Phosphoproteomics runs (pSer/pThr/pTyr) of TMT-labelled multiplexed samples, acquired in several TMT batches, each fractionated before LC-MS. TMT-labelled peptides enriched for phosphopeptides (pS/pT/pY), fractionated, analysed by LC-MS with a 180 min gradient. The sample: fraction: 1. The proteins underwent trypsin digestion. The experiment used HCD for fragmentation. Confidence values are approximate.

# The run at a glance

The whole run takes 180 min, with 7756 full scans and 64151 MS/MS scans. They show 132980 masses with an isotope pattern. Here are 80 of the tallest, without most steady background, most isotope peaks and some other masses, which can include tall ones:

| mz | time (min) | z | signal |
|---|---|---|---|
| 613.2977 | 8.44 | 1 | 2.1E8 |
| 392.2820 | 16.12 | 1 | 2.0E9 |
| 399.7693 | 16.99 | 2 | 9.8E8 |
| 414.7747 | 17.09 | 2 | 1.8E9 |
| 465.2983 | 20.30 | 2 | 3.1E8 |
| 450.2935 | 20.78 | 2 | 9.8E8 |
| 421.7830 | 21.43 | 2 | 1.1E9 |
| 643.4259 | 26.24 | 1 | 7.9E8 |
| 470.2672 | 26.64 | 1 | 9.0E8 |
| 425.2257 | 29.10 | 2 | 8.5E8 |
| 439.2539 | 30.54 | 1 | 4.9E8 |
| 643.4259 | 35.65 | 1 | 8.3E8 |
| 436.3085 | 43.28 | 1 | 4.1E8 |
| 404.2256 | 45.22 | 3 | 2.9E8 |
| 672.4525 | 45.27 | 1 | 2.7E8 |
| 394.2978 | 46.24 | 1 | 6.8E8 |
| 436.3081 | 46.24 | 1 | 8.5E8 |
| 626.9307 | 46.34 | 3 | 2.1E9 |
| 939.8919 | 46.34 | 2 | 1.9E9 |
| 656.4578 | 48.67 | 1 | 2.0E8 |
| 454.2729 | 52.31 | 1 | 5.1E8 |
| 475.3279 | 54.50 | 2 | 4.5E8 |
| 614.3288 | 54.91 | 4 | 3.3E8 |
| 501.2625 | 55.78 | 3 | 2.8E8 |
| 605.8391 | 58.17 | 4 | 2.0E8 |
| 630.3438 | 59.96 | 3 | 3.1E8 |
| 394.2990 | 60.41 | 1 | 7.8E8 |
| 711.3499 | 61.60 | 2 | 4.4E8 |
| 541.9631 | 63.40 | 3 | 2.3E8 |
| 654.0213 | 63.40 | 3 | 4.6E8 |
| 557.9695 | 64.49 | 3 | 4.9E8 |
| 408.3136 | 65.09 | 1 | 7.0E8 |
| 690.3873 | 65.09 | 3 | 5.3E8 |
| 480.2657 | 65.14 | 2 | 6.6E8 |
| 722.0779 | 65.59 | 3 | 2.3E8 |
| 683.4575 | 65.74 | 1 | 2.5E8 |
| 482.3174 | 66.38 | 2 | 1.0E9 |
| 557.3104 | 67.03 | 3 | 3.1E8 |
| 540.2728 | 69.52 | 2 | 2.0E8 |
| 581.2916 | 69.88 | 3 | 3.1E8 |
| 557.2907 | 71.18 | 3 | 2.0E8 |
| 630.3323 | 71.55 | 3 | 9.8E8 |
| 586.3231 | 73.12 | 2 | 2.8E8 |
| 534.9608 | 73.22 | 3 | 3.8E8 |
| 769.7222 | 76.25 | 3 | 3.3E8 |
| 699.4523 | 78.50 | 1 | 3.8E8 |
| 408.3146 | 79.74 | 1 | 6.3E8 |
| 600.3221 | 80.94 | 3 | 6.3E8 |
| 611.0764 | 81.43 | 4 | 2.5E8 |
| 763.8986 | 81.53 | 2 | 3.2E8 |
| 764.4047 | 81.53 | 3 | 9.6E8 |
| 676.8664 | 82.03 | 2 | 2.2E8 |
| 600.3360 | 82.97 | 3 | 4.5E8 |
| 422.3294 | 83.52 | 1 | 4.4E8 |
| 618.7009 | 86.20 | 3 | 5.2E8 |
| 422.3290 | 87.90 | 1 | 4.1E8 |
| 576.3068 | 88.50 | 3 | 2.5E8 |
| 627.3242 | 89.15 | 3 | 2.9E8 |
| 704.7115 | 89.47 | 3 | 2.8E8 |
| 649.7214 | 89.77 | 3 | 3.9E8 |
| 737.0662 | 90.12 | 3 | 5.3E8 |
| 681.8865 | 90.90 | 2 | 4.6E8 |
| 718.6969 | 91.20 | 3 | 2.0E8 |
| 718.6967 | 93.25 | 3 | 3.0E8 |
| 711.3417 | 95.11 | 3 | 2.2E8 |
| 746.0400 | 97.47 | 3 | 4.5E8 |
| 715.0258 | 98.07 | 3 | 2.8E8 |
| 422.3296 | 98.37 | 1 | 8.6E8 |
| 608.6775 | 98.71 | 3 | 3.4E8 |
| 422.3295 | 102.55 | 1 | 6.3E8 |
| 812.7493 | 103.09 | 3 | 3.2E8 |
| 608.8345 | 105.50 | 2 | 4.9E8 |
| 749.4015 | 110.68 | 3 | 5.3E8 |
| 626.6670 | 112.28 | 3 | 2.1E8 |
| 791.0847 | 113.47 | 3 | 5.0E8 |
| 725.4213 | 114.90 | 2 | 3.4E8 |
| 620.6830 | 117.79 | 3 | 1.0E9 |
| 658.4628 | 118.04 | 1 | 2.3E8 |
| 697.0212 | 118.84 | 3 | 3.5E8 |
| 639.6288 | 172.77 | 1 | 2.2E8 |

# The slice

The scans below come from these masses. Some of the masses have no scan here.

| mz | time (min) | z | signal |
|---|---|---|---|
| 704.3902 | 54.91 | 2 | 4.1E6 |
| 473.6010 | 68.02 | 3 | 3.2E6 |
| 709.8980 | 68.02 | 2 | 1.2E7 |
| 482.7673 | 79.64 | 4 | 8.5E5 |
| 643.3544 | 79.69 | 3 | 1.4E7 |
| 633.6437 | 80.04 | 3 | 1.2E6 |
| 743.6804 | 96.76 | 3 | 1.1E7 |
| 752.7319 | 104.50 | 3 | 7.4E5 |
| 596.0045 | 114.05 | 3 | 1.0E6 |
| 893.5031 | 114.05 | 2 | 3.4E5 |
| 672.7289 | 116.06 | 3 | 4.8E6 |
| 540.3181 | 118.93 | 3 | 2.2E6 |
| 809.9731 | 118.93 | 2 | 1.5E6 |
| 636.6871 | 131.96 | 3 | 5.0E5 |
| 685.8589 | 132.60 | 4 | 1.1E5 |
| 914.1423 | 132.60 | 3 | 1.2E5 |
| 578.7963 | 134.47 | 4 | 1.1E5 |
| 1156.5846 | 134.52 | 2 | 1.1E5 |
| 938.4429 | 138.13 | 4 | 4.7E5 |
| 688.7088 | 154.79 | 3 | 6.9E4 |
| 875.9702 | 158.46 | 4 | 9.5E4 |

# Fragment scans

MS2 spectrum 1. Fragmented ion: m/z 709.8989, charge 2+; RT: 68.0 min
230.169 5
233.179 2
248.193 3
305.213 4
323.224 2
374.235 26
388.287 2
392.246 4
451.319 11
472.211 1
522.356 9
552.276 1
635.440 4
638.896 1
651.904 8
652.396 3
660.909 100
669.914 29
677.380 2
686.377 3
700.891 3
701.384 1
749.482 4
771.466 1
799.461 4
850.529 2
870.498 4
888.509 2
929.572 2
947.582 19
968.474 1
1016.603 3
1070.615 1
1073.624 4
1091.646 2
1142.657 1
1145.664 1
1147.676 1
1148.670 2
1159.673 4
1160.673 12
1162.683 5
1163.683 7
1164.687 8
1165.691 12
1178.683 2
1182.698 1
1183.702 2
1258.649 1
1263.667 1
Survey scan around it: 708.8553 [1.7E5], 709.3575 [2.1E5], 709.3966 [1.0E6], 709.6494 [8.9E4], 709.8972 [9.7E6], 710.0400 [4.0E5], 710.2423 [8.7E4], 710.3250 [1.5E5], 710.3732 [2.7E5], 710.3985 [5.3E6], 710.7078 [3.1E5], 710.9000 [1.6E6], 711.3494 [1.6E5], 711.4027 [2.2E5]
Ranked matches:
#1 [TMTpro]-S[Phospho]PTNLAK[TMTpro] (confidence 99%)
Peak assignments: 660.91 is precursor-H3PO4 2+, 947.58 is y(6), 451.32 is y(1), 522.36 is y(2), 635.44 is y(3), 749.48 is y(4), 305.21 is intact tag, 870.50 is b(6)-H3PO4, 799.46 is b(5)-H3PO4, 700.89 is precursor-H2O 2+, 686.38 is b(4)-H3PO4, 850.53 is y(5), 929.57 is y(6)-H2O, 472.21 is b(1), 701.38 is precursor-NH3 2+, 968.47 is b(6)

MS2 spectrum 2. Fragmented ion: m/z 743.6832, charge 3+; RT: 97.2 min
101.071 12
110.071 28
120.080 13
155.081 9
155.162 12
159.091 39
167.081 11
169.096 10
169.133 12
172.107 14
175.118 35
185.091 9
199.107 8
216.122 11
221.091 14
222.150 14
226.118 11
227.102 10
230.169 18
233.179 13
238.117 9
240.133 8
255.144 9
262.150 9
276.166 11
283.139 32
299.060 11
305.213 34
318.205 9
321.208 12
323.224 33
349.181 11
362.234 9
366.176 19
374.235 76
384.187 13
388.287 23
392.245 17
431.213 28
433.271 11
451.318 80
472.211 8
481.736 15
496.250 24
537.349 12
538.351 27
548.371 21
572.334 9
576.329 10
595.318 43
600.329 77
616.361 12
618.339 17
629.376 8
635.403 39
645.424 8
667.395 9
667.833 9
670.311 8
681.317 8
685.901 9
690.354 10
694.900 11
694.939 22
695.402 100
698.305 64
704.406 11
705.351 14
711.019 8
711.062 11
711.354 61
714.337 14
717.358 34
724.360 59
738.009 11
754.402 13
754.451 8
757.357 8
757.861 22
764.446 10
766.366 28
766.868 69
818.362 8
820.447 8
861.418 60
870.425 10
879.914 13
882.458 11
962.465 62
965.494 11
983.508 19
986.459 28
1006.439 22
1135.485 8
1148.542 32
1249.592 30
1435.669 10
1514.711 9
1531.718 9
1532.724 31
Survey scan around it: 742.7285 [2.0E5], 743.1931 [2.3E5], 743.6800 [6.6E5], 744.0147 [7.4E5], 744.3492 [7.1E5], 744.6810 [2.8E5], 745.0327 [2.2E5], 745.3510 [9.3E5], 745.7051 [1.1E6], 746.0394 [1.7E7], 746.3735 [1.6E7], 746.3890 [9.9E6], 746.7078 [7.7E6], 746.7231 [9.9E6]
Ranked matches:
#1 [TMTpro]-S[Phospho]PEPGQTWTHEVFSSR (confidence 98%)
Peak assignments: 600.33 is b(3)-H3PO4, 698.31 is b(3), 962.47 is y(8), 861.42 is y(7), 724.36 is y(6), 595.32 is y(5), 159.09 is W immonium, 175.12 is y(1), 305.21 is intact tag, 283.14 is int PGQ, 1148.54 is y(9), 1249.59 is y(10), 110.07 is H immonium, 431.21 is y(7) 2+, 766.37 is y(13) 2+, 496.25 is y(4), 366.18 is int HEV, 983.51 is b(7)-H3PO4, 481.74 is y(8) 2+, 120.08 is F immonium, 384.19 is int PGQT, 754.40 is b(5)-H3PO4, 101.07 is Q immonium, 738.01 is precursor-NH3 3+, 349.18 is y(3), 882.46 is b(6)-H3PO4, 262.15 is y(2), 1531.72 is y(13), 472.21 is b(1), 711.02 is precursor-H3PO4 3+, 670.31 is a(3), 757.36 is y(13)-H2O 2+

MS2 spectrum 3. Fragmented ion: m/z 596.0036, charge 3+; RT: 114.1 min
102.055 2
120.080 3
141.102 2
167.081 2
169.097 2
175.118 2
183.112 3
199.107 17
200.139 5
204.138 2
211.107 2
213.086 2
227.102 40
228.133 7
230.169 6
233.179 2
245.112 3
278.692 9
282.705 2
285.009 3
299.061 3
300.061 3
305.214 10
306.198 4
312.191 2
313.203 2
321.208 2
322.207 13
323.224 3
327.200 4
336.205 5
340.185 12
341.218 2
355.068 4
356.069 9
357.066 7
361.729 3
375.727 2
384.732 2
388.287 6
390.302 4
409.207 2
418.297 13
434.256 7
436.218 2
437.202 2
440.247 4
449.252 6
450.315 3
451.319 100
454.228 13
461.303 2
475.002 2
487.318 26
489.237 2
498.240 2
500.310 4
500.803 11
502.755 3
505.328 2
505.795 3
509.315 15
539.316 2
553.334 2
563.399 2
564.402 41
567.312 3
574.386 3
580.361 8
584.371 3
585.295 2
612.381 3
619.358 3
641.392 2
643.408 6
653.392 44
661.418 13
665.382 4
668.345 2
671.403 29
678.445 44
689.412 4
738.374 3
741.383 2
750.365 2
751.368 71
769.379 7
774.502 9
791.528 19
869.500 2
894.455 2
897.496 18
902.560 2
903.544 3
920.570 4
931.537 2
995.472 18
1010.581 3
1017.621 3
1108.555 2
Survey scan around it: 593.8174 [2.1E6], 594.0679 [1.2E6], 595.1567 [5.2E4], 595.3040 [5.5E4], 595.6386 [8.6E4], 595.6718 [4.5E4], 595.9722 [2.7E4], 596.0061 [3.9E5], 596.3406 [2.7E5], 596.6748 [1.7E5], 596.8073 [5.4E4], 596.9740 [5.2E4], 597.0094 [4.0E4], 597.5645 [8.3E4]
Ranked matches:
#1 [TMTpro]-IS[Phospho]PSPELNLK[TMTpro] (confidence 98%)
Peak assignments: 451.32 is y(1), 751.37 is b(4)-H2O, 678.45 is y(3), 564.40 is y(2), 227.10 is int PE, 671.40 is b(4)-H3PO4, 487.32 is b(2)-H3PO4, 791.53 is y(4), 995.47 is b(6), 897.50 is b(6)-H3PO4, 199.11 is int PE-CO, 509.32 is y(6) 2+, 418.30 is b(1), 454.23 is int PELN, 661.42 is y(3)-NH3, 340.19 is int PEL, 500.80 is y(6)-NH3 2+, 305.21 is intact tag, 774.50 is y(4)-NH3, 769.38 is b(4), 228.13 is int LN, 200.14 is int LN-CO, 500.31 is y(6)-H2O 2+, 920.57 is y(5), 390.30 is a(1), 567.31 is int PELNL, 1017.62 is y(6), 903.54 is y(5)-NH3, 1010.58 is b(7)-H3PO4, 584.37 is b(3)-H3PO4, 585.30 is b(2), 902.56 is y(5)-H2O, 1108.56 is b(7), 282.71 is y(2) 2+, 102.06 is E immonium, 741.38 is a(4), 341.22 is int LNL

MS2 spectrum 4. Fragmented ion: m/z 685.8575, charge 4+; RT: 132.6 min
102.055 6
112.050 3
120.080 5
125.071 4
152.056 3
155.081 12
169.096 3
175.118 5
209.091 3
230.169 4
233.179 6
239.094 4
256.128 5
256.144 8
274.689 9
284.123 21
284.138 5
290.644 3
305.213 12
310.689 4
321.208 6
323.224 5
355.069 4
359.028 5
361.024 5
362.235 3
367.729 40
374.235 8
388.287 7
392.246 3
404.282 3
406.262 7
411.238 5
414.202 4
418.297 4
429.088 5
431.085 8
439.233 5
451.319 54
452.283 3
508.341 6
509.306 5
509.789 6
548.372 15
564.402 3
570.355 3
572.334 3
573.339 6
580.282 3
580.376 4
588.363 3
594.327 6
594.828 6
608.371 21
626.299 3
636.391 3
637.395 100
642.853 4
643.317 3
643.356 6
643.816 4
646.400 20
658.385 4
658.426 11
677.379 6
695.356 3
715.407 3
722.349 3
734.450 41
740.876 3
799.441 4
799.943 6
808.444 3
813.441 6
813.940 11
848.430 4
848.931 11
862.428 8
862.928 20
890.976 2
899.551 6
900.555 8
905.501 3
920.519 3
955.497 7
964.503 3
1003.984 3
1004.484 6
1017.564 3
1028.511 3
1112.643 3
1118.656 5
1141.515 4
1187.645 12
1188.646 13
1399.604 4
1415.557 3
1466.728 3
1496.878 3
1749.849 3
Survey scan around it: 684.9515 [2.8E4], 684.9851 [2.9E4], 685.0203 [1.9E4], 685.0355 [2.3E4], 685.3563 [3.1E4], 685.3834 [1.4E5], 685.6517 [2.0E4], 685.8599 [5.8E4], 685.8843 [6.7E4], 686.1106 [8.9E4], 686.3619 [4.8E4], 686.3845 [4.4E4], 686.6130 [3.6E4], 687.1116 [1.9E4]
Ranked matches:
#1 [TMTpro]-FGVPAEGRS[Phospho]PPPFPGEPWK[TMTpro] (confidence 95%)
Peak assignments: 637.40 is y(2), 451.32 is y(1), 734.45 is y(3), 367.73 is y(3) 2+, 284.12 is int PGE, 608.37 is b(3), 1188.65 is b(9)-H3PO4 isotope, 1187.65 is b(9)-H3PO4, 155.08 is int PG, 305.21 is intact tag, 813.94 is b(13)-H3PO4 2+ isotope, 256.14 is int PW-CO, 862.43 is b(13) 2+, 594.83 is b(9)-H3PO4 2+ isotope, 102.06 is E immonium, 594.33 is b(9)-H3PO4 2+, 813.44 is b(13)-H3PO4 2+, 1004.48 is b(16) 2+ isotope, 284.14 is int PW, 120.08 is F immonium, 439.23 is int PPPF, 509.31 is b(2), 643.82 is b(9) 2+ isotope, 580.38 is a(3), 642.85 is b(10)-H3PO4 2+, 310.69 is y(2)-NH3 2+, 452.28 is b(1), 1017.56 is y(6), 905.50 is b(6), 920.52 is y(5), 643.32 is b(9) 2+, 169.10 is int PA, 1003.98 is b(16) 2+

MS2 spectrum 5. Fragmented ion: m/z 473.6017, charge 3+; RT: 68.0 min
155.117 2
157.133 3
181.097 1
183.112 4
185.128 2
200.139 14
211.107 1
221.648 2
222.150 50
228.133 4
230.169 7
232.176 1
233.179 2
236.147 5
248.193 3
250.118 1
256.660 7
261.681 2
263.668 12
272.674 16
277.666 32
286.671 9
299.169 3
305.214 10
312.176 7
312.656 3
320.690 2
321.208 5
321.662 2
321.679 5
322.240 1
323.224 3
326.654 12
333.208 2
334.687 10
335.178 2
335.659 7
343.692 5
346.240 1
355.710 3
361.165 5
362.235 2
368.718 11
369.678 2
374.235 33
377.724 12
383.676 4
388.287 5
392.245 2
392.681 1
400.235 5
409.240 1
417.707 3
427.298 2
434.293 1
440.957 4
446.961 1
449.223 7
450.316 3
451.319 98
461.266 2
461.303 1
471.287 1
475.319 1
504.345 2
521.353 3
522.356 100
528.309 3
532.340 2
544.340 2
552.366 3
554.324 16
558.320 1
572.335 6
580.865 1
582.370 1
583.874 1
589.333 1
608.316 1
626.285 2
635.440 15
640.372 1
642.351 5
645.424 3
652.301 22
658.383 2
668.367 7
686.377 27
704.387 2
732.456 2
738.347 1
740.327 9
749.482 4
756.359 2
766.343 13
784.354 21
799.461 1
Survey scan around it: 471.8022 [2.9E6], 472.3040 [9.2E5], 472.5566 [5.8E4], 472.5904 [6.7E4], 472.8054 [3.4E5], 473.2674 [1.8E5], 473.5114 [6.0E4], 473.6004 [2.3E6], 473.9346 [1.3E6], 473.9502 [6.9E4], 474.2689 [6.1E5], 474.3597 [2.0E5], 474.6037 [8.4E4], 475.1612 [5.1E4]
Same neutral mass as scan 1, at another charge and at about the same time. Recurring here: scan 1's y(1), y(2), y(3) and y(4).
Ranked matches:
#1 [TMTpro]-S[Phospho]PTNLAK[TMTpro] (confidence 99%)
Peak assignments: 522.36 is y(2), 451.32 is y(1), 686.38 is b(4)-H3PO4, 652.30 is b(3)-H2O, 784.35 is b(4), 635.44 is y(3), 200.14 is int NL-CO, 766.34 is b(4)-H2O, 305.21 is intact tag, 572.34 is b(3)-H3PO4, 228.13 is int NL, 749.48 is y(4), 157.13 is int LA-CO, 299.17 is int NLA, 732.46 is y(4)-NH3, 185.13 is int LA, 756.36 is a(4), 261.68 is y(2) 2+, 504.35 is y(2)-H2O, 471.29 is b(2)-H3PO4, 434.29 is y(1)-NH3, 799.46 is b(5)-H3PO4

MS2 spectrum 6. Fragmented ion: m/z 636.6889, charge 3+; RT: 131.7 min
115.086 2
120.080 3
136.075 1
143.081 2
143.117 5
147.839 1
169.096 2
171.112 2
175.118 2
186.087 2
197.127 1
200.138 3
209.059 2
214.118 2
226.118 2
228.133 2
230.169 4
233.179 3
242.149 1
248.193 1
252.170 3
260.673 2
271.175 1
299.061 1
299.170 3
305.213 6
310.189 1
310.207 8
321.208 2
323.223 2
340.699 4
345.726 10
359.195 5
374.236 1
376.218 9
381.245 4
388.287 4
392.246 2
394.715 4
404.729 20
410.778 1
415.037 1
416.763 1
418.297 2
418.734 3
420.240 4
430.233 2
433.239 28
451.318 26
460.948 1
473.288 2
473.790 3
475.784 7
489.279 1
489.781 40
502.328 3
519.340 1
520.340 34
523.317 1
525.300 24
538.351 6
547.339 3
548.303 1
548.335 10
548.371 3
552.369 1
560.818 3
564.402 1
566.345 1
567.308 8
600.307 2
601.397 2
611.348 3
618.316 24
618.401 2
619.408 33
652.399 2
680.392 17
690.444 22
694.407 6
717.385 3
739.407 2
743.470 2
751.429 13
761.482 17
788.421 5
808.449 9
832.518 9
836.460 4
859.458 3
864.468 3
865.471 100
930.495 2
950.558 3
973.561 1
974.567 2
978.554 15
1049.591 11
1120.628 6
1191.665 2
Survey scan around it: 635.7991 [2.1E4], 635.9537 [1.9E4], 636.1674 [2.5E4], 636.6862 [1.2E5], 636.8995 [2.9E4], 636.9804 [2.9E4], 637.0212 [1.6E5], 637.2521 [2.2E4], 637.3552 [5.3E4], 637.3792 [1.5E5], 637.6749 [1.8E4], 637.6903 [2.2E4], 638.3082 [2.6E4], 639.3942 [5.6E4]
Ranked matches:
#1 [TMTpro]-DFLAGGIAAAVS[Phospho]K[TMTpro] (confidence 99%)
Peak assignments: 865.47 is b(6), 520.34 is y(2)-H3PO4, 619.41 is y(3)-H3PO4, 451.32 is y(1), 618.32 is y(2), 690.44 is y(4)-H3PO4, 680.39 is b(3), 761.48 is y(5)-H3PO4, 978.55 is b(7), 751.43 is b(4), 1049.59 is b(8), 345.73 is y(4)-H3PO4 2+, 832.52 is y(6)-H3PO4, 808.45 is b(5), 567.31 is b(2), 310.21 is y(3)-H3PO4 2+, 305.21 is intact tag, 1120.63 is b(9), 143.12 is int GI-CO, 359.20 is y(3) 2+, 788.42 is y(4), 381.25 is y(5)-H3PO4 2+, 394.72 is y(4) 2+, 420.24 is b(1), 950.56 is a(7), 859.46 is y(5), 120.08 is F immonium, 299.17 is int LAGG, 717.39 is y(3), 1191.67 is b(10), 143.08 is int AA, 214.12 is int AAA, 171.11 is int GI, 430.23 is y(5) 2+, 228.13 is int GGI, 115.09 is int AA-CO, 186.09 is int AGG, 392.25 is a(1), 930.50 is y(6), 652.40 is a(3), 600.31 is y(2)-H2O, 260.67 is y(2)-H3PO4 2+, 242.15 is int LAG, 416.76 is y(6)-H3PO4 2+

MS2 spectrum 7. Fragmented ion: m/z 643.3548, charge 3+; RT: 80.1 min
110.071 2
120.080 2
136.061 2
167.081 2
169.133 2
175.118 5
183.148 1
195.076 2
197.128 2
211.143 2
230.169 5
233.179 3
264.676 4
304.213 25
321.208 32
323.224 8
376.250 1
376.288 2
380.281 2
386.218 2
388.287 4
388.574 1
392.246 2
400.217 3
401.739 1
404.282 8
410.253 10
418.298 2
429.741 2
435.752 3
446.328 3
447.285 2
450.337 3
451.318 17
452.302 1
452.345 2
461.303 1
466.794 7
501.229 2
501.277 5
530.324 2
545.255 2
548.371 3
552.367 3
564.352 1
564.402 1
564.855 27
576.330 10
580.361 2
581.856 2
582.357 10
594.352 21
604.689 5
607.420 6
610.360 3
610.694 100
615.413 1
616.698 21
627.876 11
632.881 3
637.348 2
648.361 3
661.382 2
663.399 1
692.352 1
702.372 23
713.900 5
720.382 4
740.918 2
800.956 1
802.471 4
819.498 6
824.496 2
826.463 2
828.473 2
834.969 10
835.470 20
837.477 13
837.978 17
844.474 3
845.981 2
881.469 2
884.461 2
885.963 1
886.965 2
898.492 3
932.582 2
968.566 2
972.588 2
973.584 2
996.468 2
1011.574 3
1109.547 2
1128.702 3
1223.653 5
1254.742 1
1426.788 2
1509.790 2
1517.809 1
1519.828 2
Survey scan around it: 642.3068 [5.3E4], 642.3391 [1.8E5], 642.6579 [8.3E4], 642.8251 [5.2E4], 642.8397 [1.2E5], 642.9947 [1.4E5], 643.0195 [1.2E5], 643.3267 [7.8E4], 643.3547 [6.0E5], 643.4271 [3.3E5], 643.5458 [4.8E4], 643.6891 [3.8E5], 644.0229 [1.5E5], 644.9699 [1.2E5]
Ranked matches:
#1 [TMTpro]-VGDGS[Phospho]PVLPDK[TMTpro]R (confidence 99%)
Peak assignments: 610.69 is precursor-H3PO4 3+, 564.86 is y(7) 2+, 304.21 is y(2) 2+, 702.37 is b(5)-H3PO4, 627.88 is y(9)-H3PO4 2+, 576.33 is b(3), 410.25 is y(4) 2+, 404.28 is b(1), 466.79 is y(5) 2+, 819.50 is y(4), 607.42 is y(2), 175.12 is y(1), 713.90 is y(11)-H3PO4 2+, 1223.65 is b(10)-H3PO4, 802.47 is y(4)-NH3, 1011.57 is b(8)-H3PO4, 898.49 is b(7)-H3PO4, 1128.70 is y(7), 637.35 is precursor-H2O 3+, 996.47 is b(7), 932.58 is y(5), 1109.55 is b(8), 169.13 is int PV-CO, 1426.79 is y(11)-H3PO4, 197.13 is int PV, 376.29 is a(1), 211.14 is int LP, 183.15 is int LP-CO, 461.30 is b(2), 1254.74 is y(9)-H3PO4, 401.74 is y(4)-NH3 2+

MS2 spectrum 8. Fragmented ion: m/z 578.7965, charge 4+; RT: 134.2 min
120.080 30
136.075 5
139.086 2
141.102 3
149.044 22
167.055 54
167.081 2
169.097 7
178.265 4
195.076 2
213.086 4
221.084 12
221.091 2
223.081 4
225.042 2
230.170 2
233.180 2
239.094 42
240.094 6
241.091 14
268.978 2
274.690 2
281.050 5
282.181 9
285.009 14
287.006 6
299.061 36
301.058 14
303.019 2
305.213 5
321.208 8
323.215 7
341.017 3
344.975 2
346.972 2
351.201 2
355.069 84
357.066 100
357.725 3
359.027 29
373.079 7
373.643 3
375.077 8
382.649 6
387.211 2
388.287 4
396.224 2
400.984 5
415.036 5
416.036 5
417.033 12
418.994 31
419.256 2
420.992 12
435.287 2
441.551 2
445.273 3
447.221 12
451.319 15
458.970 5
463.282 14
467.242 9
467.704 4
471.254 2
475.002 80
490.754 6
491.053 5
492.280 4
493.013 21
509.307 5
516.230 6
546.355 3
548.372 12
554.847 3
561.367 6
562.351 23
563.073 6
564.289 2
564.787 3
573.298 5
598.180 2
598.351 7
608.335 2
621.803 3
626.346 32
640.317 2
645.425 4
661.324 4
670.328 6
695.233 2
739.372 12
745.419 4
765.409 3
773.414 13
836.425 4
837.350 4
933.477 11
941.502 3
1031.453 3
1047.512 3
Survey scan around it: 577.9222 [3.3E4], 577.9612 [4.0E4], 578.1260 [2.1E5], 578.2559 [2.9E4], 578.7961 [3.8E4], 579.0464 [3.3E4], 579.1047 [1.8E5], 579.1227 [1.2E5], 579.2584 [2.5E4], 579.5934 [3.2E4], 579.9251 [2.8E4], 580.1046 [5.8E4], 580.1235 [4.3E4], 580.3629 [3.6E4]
Ranked matches:
#1 [TMTpro]-GTYFPAILNPPPS[Phospho]PATER (confidence 95%)
Peak assignments: 626.35 is b(3), 120.08 is F immonium, 463.28 is b(2), 773.41 is b(4), 739.37 is y(7)-H3PO4, 933.48 is y(9)-H3PO4, 467.24 is y(9)-H3PO4 2+, 598.35 is a(3), 516.23 is y(9) 2+, 573.30 is y(5), 305.21 is intact tag, 136.08 is Y immonium, 745.42 is a(4), 836.43 is y(8)-H3PO4, 837.35 is y(7), 467.70 is y(8) 2+, 1031.45 is y(9), 941.50 is b(6), 445.27 is b(2)-H2O, 1047.51 is y(10)-H3PO4, 608.34 is b(3)-H2O, 435.29 is a(2)

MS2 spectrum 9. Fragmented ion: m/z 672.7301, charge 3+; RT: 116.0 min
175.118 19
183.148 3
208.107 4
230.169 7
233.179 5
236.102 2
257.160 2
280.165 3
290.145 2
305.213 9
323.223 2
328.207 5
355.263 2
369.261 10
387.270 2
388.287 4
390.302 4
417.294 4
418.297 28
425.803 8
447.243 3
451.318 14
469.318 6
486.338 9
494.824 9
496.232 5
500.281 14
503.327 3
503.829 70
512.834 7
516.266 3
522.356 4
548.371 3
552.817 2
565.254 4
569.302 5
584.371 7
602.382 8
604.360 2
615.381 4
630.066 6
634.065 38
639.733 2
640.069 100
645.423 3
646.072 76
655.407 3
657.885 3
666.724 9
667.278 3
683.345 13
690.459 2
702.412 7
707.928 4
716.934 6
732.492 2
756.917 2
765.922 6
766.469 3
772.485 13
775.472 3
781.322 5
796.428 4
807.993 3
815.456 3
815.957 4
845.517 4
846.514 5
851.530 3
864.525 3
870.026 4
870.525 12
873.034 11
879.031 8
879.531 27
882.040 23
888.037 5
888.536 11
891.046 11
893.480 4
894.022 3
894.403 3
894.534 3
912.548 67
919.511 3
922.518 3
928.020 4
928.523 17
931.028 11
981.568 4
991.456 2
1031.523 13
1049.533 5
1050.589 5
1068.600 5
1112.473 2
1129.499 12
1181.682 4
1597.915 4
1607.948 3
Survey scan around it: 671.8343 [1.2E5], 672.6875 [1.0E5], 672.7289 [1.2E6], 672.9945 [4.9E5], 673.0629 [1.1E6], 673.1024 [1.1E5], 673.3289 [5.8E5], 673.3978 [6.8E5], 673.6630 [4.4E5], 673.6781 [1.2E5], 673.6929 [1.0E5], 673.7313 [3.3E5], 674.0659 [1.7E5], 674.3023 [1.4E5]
Ranked matches:
#1 [TMTpro]-K[TMTpro]LSS[Phospho]PLSEVIVR (confidence 99%)
Peak assignments: 640.07 is precursor-H3PO4 3+, 503.83 is b(4)-H3PO4 2+, 912.55 is y(8), 175.12 is y(1), 369.26 is b(1) 2+, 666.72 is precursor-H2O 3+, 486.34 is y(4), 305.21 is intact tag, 425.80 is b(2) 2+, 702.41 is y(6), 765.92 is b(8) 2+, 716.93 is b(8)-H3PO4 2+, 469.32 is b(3) 2+, 1068.60 is y(10)-H3PO4, 1181.68 is y(11)-H3PO4, 981.57 is y(9)-H3PO4, 815.96 is b(9) 2+ isotope, 615.38 is y(5), 766.47 is b(9)-H3PO4 2+, 894.53 is y(8)-H2O, 815.46 is b(9) 2+, 657.89 is b(6) 2+, 552.82 is b(4) 2+, 387.27 is y(3), 257.16 is y(2)-NH3, 756.92 is b(8)-H2O 2+

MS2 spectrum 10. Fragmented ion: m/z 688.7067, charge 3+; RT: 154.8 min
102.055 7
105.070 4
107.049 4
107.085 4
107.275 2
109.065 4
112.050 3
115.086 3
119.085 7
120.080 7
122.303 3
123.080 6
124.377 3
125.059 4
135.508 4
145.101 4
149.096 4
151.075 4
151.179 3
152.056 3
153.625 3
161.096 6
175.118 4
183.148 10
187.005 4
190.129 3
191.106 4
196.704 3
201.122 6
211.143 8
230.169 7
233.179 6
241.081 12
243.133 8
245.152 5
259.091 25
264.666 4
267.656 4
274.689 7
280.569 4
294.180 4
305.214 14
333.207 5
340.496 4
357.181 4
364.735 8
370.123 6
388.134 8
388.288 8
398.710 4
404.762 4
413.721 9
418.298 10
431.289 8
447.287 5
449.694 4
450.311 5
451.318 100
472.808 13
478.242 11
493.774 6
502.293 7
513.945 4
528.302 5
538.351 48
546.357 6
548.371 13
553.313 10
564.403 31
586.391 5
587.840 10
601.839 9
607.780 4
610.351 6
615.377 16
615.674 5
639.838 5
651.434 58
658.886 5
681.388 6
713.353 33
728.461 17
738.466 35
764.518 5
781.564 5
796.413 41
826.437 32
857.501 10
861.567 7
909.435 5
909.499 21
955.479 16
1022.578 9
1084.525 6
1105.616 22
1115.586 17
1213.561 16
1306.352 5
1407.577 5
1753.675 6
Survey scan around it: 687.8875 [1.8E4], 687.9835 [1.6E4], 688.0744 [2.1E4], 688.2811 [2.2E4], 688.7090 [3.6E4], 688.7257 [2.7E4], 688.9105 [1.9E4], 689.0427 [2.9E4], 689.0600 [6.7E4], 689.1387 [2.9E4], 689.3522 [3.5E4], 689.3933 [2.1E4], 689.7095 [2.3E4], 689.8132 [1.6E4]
Ranked matches:
#1 [TMTpro]-S[Phospho]QLLEEELSSLK[TMTpro] (confidence 95%)
Peak assignments: 451.32 is y(1), 651.43 is y(3), 738.47 is y(4), 713.35 is b(3), 826.44 is b(4), 564.40 is y(2), 1115.59 is b(7)-H3PO4, 728.46 is b(4)-H3PO4, 615.38 is b(3)-H3PO4, 1213.56 is b(7), 955.48 is b(5), 305.21 is intact tag, 857.50 is b(5)-H3PO4, 388.13 is int EEE, 502.29 is b(2)-H3PO4, 102.06 is E immonium, 1084.53 is b(6), 370.12 is int EEE-H2O

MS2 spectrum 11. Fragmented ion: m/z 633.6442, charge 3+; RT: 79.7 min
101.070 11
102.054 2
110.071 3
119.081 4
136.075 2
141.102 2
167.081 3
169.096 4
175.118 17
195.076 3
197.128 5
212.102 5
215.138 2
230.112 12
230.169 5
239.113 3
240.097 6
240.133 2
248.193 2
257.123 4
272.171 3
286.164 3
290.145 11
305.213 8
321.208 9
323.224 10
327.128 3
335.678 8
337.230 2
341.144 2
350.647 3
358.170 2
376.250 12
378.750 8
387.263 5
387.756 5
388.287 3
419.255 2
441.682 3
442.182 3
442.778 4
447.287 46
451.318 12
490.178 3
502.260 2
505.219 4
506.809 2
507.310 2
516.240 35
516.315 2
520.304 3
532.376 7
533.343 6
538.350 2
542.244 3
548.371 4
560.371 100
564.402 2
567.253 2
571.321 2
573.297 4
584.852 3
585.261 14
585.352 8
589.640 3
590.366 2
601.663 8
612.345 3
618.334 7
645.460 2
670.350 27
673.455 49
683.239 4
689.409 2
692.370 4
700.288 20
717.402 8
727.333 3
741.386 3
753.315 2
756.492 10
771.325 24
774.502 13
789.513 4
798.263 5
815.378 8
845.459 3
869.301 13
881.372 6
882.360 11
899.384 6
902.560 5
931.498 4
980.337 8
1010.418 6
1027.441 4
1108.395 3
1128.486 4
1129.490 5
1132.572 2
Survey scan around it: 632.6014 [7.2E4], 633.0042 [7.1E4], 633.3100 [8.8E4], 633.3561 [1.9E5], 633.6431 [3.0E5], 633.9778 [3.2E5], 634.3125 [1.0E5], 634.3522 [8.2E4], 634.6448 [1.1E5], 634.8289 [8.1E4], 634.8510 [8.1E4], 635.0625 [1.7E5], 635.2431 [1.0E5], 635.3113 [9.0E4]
Ranked matches:
#1 [TMTpro]-AALLTQQADS[Phospho]PEDR (confidence 99%)
Peak assignments: 560.37 is b(3), 673.46 is b(4), 447.29 is b(2), 516.24 is y(4), 771.33 is y(7)-H3PO4, 700.29 is y(6)-H3PO4, 175.12 is y(1), 585.26 is y(5)-H3PO4, 774.50 is b(5), 869.30 is y(7), 376.25 is b(1), 230.11 is int TQ, 101.07 is Q immonium, 290.15 is y(2), 756.49 is b(5)-H2O, 305.21 is intact tag, 980.34 is y(8)-NH3, 532.38 is a(3), 899.38 is y(8)-H3PO4, 197.13 is int LT-H2O, 798.26 is y(6), 1129.49 is y(10)-H3PO4 isotope, 902.56 is b(6), 212.10 is int TQ-H2O, 1128.49 is y(10)-H3PO4, 683.24 is y(5), 257.12 is int QQ, 1027.44 is y(9)-H3PO4, 1108.40 is y(9)-NH3, 490.18 is y(8)-H2O 2+, 350.65 is y(6)-H3PO4 2+, 102.05 is E immonium, 645.46 is a(4), 358.17 is int TQQ, 215.14 is int LT

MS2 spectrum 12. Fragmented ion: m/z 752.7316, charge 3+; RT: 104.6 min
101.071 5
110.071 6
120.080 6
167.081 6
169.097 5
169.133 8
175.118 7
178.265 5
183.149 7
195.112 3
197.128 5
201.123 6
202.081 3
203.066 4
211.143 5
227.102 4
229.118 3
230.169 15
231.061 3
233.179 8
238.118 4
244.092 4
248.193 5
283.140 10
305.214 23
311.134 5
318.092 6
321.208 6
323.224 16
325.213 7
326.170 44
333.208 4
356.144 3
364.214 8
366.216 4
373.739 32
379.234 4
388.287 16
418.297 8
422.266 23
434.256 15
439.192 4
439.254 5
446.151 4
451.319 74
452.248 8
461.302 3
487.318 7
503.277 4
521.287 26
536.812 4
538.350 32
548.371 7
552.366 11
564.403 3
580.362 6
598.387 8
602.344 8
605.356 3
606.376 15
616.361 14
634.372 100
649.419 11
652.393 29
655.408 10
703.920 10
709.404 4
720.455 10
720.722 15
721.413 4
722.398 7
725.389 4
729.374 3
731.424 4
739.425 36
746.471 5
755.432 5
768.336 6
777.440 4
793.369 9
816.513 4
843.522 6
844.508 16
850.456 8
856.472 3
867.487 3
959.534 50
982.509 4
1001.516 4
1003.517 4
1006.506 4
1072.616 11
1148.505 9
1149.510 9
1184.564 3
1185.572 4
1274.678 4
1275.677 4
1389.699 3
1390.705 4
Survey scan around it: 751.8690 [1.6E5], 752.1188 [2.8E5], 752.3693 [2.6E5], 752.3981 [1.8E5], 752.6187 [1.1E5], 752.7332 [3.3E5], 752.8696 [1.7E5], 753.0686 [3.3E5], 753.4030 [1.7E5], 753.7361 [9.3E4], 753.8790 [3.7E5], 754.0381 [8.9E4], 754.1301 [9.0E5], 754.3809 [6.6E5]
Ranked matches:
#1 [TMTpro]-ESLPLDLSDDQSNSK[TMTpro] (confidence 99%)
Peak assignments: 634.37 is b(3), 451.32 is y(1), 959.53 is b(6), 326.17 is int PLD, 739.43 is y(4), 538.35 is y(2), 652.39 is y(3), 521.29 is b(2), 305.21 is intact tag, 844.51 is b(5), 434.26 is b(1), 606.38 is a(3), 616.36 is b(3)-H2O, 1072.62 is b(7), 850.46 is y(5)-NH3, 722.40 is y(4)-NH3, 183.15 is int LP-CO, 201.12 is int SL, 318.09 is int SDD, 211.14 is int LP, 101.07 is Q immonium, 439.25 is int LPLD, 1390.71 is b(10) isotope, 731.42 is b(4), 721.41 is y(4)-H2O, 244.09 is int DQ, 816.51 is a(5), 203.07 is int SD, 1275.68 is b(9) isotope, 1185.57 is y(8) isotope, 982.51 is y(6), 1274.68 is b(9), 503.28 is b(2)-H2O, 446.15 is int SDDQ, 867.49 is y(5), 231.06 is int DD, 1184.56 is y(8), 229.12 is int LD, 1389.70 is b(10), 202.08 is int SN

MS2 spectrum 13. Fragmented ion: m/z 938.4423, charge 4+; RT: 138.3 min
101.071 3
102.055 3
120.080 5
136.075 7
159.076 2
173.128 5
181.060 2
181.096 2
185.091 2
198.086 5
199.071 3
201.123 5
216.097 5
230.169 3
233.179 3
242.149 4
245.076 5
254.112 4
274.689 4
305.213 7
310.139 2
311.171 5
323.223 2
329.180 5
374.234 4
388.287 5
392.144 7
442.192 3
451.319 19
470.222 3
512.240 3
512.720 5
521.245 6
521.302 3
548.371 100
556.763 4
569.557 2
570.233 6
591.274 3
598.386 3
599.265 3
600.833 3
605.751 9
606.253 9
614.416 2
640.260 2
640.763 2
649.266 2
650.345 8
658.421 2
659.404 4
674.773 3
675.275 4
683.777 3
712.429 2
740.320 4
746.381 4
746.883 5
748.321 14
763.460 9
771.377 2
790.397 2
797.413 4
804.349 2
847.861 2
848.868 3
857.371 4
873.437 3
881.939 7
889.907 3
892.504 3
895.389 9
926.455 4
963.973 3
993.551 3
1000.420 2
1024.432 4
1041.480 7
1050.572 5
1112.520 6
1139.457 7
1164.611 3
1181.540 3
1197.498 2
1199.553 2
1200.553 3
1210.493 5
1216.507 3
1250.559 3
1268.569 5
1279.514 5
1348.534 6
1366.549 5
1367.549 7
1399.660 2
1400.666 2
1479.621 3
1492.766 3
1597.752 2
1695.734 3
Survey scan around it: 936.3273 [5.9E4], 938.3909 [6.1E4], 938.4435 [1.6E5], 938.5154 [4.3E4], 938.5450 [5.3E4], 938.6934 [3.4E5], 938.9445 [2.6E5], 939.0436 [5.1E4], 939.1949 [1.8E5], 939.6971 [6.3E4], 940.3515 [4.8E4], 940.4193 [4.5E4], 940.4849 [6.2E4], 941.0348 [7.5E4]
Ranked matches:
#1 [TMTpro]-S[Phospho]FEFEDASSLQSLYPSSPTENGTESQPK[TMTpro] (confidence 95%)
Peak assignments: 548.37 is y(2), 451.32 is y(1), 748.32 is b(3), 895.39 is b(4), 763.46 is y(4), 650.35 is b(3)-H3PO4, 1139.46 is b(6), 136.08 is Y immonium, 1041.48 is b(6)-H3PO4, 305.21 is intact tag, 392.14 is int FED, 881.94 is y(14) 2+, 1367.55 is b(9)-H2O isotope, 1112.52 is b(7)-H3PO4, 198.09 is int QS-H2O, 245.08 is int ED, 120.08 is F immonium, 1210.49 is b(7), 311.17 is int SLQ-H2O, 216.10 is int QS, 1279.51 is b(8)-H2O, 173.13 is int SL-CO, 746.88 is y(11) 2+ isotope, 1366.55 is b(9)-H2O, 329.18 is int SLQ, 201.12 is int SL, 1050.57 is y(7), 797.41 is b(4)-H3PO4, 274.69 is y(2) 2+, 1024.43 is b(5), 659.40 is y(3)-NH3, 926.46 is b(5)-H3PO4, 242.15 is int LQ, 746.38 is y(11) 2+, 1164.61 is y(8), 1479.62 is b(10)-H2O, 1200.55 is b(8)-H3PO4 isotope, 892.50 is y(5), 101.07 is Q immonium, 599.27 is int PSSPTE, 521.30 is b(2)-H3PO4, 993.55 is y(6), 102.06 is E immonium, 442.19 is int PTEN, 470.22 is int PSSPT, 1199.55 is b(8)-H3PO4, 1400.67 is b(10)-H3PO4 isotope, 185.09 is int PS, 658.42 is y(3)-H2O, 159.08 is int AS, 1399.66 is b(10)-H3PO4

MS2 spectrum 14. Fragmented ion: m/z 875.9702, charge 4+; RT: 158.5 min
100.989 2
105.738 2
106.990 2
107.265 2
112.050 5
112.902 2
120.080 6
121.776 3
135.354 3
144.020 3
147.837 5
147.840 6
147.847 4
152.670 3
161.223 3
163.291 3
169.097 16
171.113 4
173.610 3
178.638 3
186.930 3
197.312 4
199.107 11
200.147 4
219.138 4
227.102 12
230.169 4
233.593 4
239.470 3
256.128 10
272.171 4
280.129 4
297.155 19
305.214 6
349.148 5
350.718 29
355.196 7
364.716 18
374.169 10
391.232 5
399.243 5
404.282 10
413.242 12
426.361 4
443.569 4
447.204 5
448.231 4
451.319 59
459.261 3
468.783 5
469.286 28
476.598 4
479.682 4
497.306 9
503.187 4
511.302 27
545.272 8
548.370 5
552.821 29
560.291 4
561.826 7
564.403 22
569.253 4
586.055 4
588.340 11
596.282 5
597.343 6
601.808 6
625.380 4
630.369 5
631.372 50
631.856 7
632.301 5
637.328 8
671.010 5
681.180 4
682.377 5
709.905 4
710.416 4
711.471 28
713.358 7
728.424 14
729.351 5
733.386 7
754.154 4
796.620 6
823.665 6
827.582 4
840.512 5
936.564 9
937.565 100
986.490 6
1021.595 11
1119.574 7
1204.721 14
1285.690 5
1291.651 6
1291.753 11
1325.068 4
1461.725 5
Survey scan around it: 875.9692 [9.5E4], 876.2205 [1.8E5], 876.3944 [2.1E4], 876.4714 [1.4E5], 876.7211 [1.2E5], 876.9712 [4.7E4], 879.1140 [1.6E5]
Ranked matches:
#1 [TMTpro]-VSAS[Phospho]PPPVTASTPAQFTSVSPAVPEFLK[TMTpro] (confidence 80%)
#2 [TMTpro]-VS[Phospho]ASPPPVTASTPAQFTSVSPAVPEFLK[TMTpro] (confidence 10%)
Localization is not certain.
Peak assignments, assuming the first: 937.57 is y(5), 451.32 is y(1), 631.37 is b(4)-H3PO4, 711.47 is y(3), 469.29 is y(5) 2+, 564.40 is y(2), 297.16 is int PAQ, 169.10 is int PA, 1204.72 is y(8), 728.42 is b(5)-H3PO4, 227.10 is int PE, 1021.60 is b(8)-H3PO4, 199.11 is int TP, 1291.75 is y(9), 256.13 is int SPA, 374.17 is int PEF, 404.28 is b(1), 545.27 is int PAQFT, 355.20 is int VSPA, 1119.57 is b(8), 305.21 is intact tag, 120.08 is F immonium, 1291.65 is b(10), 1461.73 is b(12)-H2O, 632.30 is int PAQFTS, 840.51 is y(4), 729.35 is b(4), 391.23 is int PPPV, 171.11 is int AV

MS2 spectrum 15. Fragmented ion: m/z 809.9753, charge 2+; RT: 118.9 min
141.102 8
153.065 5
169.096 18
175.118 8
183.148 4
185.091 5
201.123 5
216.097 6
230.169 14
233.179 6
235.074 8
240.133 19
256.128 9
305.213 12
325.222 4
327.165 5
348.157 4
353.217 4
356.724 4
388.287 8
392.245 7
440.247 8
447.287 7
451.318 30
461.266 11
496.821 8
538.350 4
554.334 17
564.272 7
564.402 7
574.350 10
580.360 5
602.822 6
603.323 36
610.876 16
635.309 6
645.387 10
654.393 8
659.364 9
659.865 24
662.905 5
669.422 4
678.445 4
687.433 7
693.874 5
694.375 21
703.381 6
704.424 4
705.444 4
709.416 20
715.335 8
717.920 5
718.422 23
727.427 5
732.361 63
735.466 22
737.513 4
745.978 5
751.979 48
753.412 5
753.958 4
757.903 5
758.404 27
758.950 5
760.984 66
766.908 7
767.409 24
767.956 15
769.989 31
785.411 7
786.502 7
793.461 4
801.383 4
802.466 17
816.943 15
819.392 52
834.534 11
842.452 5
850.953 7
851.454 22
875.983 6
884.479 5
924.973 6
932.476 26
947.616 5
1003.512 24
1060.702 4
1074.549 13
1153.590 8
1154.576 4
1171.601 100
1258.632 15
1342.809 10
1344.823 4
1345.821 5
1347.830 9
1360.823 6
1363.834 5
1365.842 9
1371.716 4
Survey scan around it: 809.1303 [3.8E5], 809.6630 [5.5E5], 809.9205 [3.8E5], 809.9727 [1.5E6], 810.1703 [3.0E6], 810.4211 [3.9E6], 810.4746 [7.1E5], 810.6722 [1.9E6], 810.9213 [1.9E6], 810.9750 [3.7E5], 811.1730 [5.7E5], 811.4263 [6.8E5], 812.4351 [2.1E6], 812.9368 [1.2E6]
Ranked matches:
#1 [TMTpro]-SS[Phospho]LLVGNLK[TMTpro] (confidence 90%)
#2 [TMTpro]-SLS[Phospho]IVGNLK[TMTpro] (confidence 5%)
More than one peptide fits the precursor and some of the fragments.
Peak assignments, assuming the first: 760.98 is precursor-H3PO4 2+, 451.32 is y(1), 735.47 is y(4), 305.21 is intact tag, 834.53 is y(5), 461.27 is b(2)-H3PO4, 574.35 is b(3)-H3PO4, 392.25 is b(1), 687.43 is b(4)-H3PO4, 785.41 is b(4), 564.40 is y(2), 786.50 is b(5)-H3PO4, 884.48 is b(5), 947.62 is y(6), 1060.70 is y(7), 678.45 is y(3)

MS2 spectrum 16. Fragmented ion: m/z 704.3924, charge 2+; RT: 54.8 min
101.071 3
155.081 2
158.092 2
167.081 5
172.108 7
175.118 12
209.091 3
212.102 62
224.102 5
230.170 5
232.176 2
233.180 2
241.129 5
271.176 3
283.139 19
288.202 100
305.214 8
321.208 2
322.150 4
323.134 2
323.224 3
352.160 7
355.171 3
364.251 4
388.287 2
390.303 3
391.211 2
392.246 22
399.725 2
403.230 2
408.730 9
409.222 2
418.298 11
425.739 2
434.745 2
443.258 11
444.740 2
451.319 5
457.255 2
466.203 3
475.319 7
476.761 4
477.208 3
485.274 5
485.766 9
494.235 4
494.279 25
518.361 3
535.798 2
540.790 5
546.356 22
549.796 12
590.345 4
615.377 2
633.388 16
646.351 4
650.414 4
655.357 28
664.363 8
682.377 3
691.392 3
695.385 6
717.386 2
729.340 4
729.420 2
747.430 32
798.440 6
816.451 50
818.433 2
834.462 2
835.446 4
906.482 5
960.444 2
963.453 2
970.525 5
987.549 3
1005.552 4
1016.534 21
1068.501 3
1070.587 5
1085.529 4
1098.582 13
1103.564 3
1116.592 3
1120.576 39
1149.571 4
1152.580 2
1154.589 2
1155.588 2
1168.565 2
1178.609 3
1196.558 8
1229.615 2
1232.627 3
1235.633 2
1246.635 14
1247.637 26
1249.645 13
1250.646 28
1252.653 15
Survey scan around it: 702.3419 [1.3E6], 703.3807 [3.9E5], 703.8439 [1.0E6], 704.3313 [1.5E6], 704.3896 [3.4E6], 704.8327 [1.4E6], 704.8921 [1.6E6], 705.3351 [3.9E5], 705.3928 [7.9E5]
Ranked matches:
#1 [TMTpro]-SPTTGSAVDIR (confidence 99%)
Peak assignments: 288.20 is y(2), 1120.58 is b(9), 392.25 is b(1), 1016.53 is y(10), 175.12 is y(1), 305.21 is intact tag, 695.39 is precursor-H2O 2+, 906.48 is b(7), 485.27 is y(4)-NH3, 1005.55 is b(8), 364.25 is a(1), 835.45 is b(6), 590.35 is b(3), 987.55 is b(8)-H2O, 691.39 is b(4), 271.18 is y(2)-NH3, 717.39 is y(7), 158.09 is y(1)-NH3, 818.43 is y(8), 403.23 is y(3)

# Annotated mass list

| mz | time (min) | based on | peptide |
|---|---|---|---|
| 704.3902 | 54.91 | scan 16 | [TMTpro]-SPTTGSAVDIR |
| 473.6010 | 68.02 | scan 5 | [TMTpro]-S[Phospho]PTNLAK[TMTpro] |
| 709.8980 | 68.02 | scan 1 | [TMTpro]-S[Phospho]PTNLAK[TMTpro] |
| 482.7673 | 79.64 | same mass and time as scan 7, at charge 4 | [TMTpro]-VGDGS[Phospho]PVLPDK[TMTpro]R |
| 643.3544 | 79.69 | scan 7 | [TMTpro]-VGDGS[Phospho]PVLPDK[TMTpro]R |
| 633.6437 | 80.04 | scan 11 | [TMTpro]-AALLTQQADS[Phospho]PEDR |
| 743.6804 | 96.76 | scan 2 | [TMTpro]-S[Phospho]PEPGQTWTHEVFSSR |
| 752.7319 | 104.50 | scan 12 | [TMTpro]-ESLPLDLSDDQSNSK[TMTpro] |
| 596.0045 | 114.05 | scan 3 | [TMTpro]-IS[Phospho]PSPELNLK[TMTpro] |
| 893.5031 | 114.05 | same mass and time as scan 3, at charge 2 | [TMTpro]-IS[Phospho]PSPELNLK[TMTpro] |
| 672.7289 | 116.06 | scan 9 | [TMTpro]-K[TMTpro]LSS[Phospho]PLSEVIVR |
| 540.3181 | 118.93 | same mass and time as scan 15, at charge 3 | [TMTpro]-SS[Phospho]LLVGNLK[TMTpro] |
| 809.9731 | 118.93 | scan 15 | [TMTpro]-SS[Phospho]LLVGNLK[TMTpro] |
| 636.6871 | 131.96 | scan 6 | [TMTpro]-DFLAGGIAAAVS[Phospho]K[TMTpro] |
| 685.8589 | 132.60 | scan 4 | [TMTpro]-FGVPAEGRS[Phospho]PPPFPGEPWK[TMTpro] |
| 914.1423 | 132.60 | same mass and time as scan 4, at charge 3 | [TMTpro]-FGVPAEGRS[Phospho]PPPFPGEPWK[TMTpro] |
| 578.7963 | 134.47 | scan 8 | [TMTpro]-GTYFPAILNPPPS[Phospho]PATER |
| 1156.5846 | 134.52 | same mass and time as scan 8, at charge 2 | [TMTpro]-GTYFPAILNPPPS[Phospho]PATER |
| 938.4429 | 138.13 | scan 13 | [TMTpro]-S[Phospho]FEFEDASSLQSLYPSSPTENGTESQPK[TMTpro] |
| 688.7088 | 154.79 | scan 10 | [TMTpro]-S[Phospho]QLLEEELSSLK[TMTpro] |
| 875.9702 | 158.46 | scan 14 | [TMTpro]-VSAS[Phospho]PPPVTASTPAQFTSVSPAVPEFLK[TMTpro] (site uncertain) |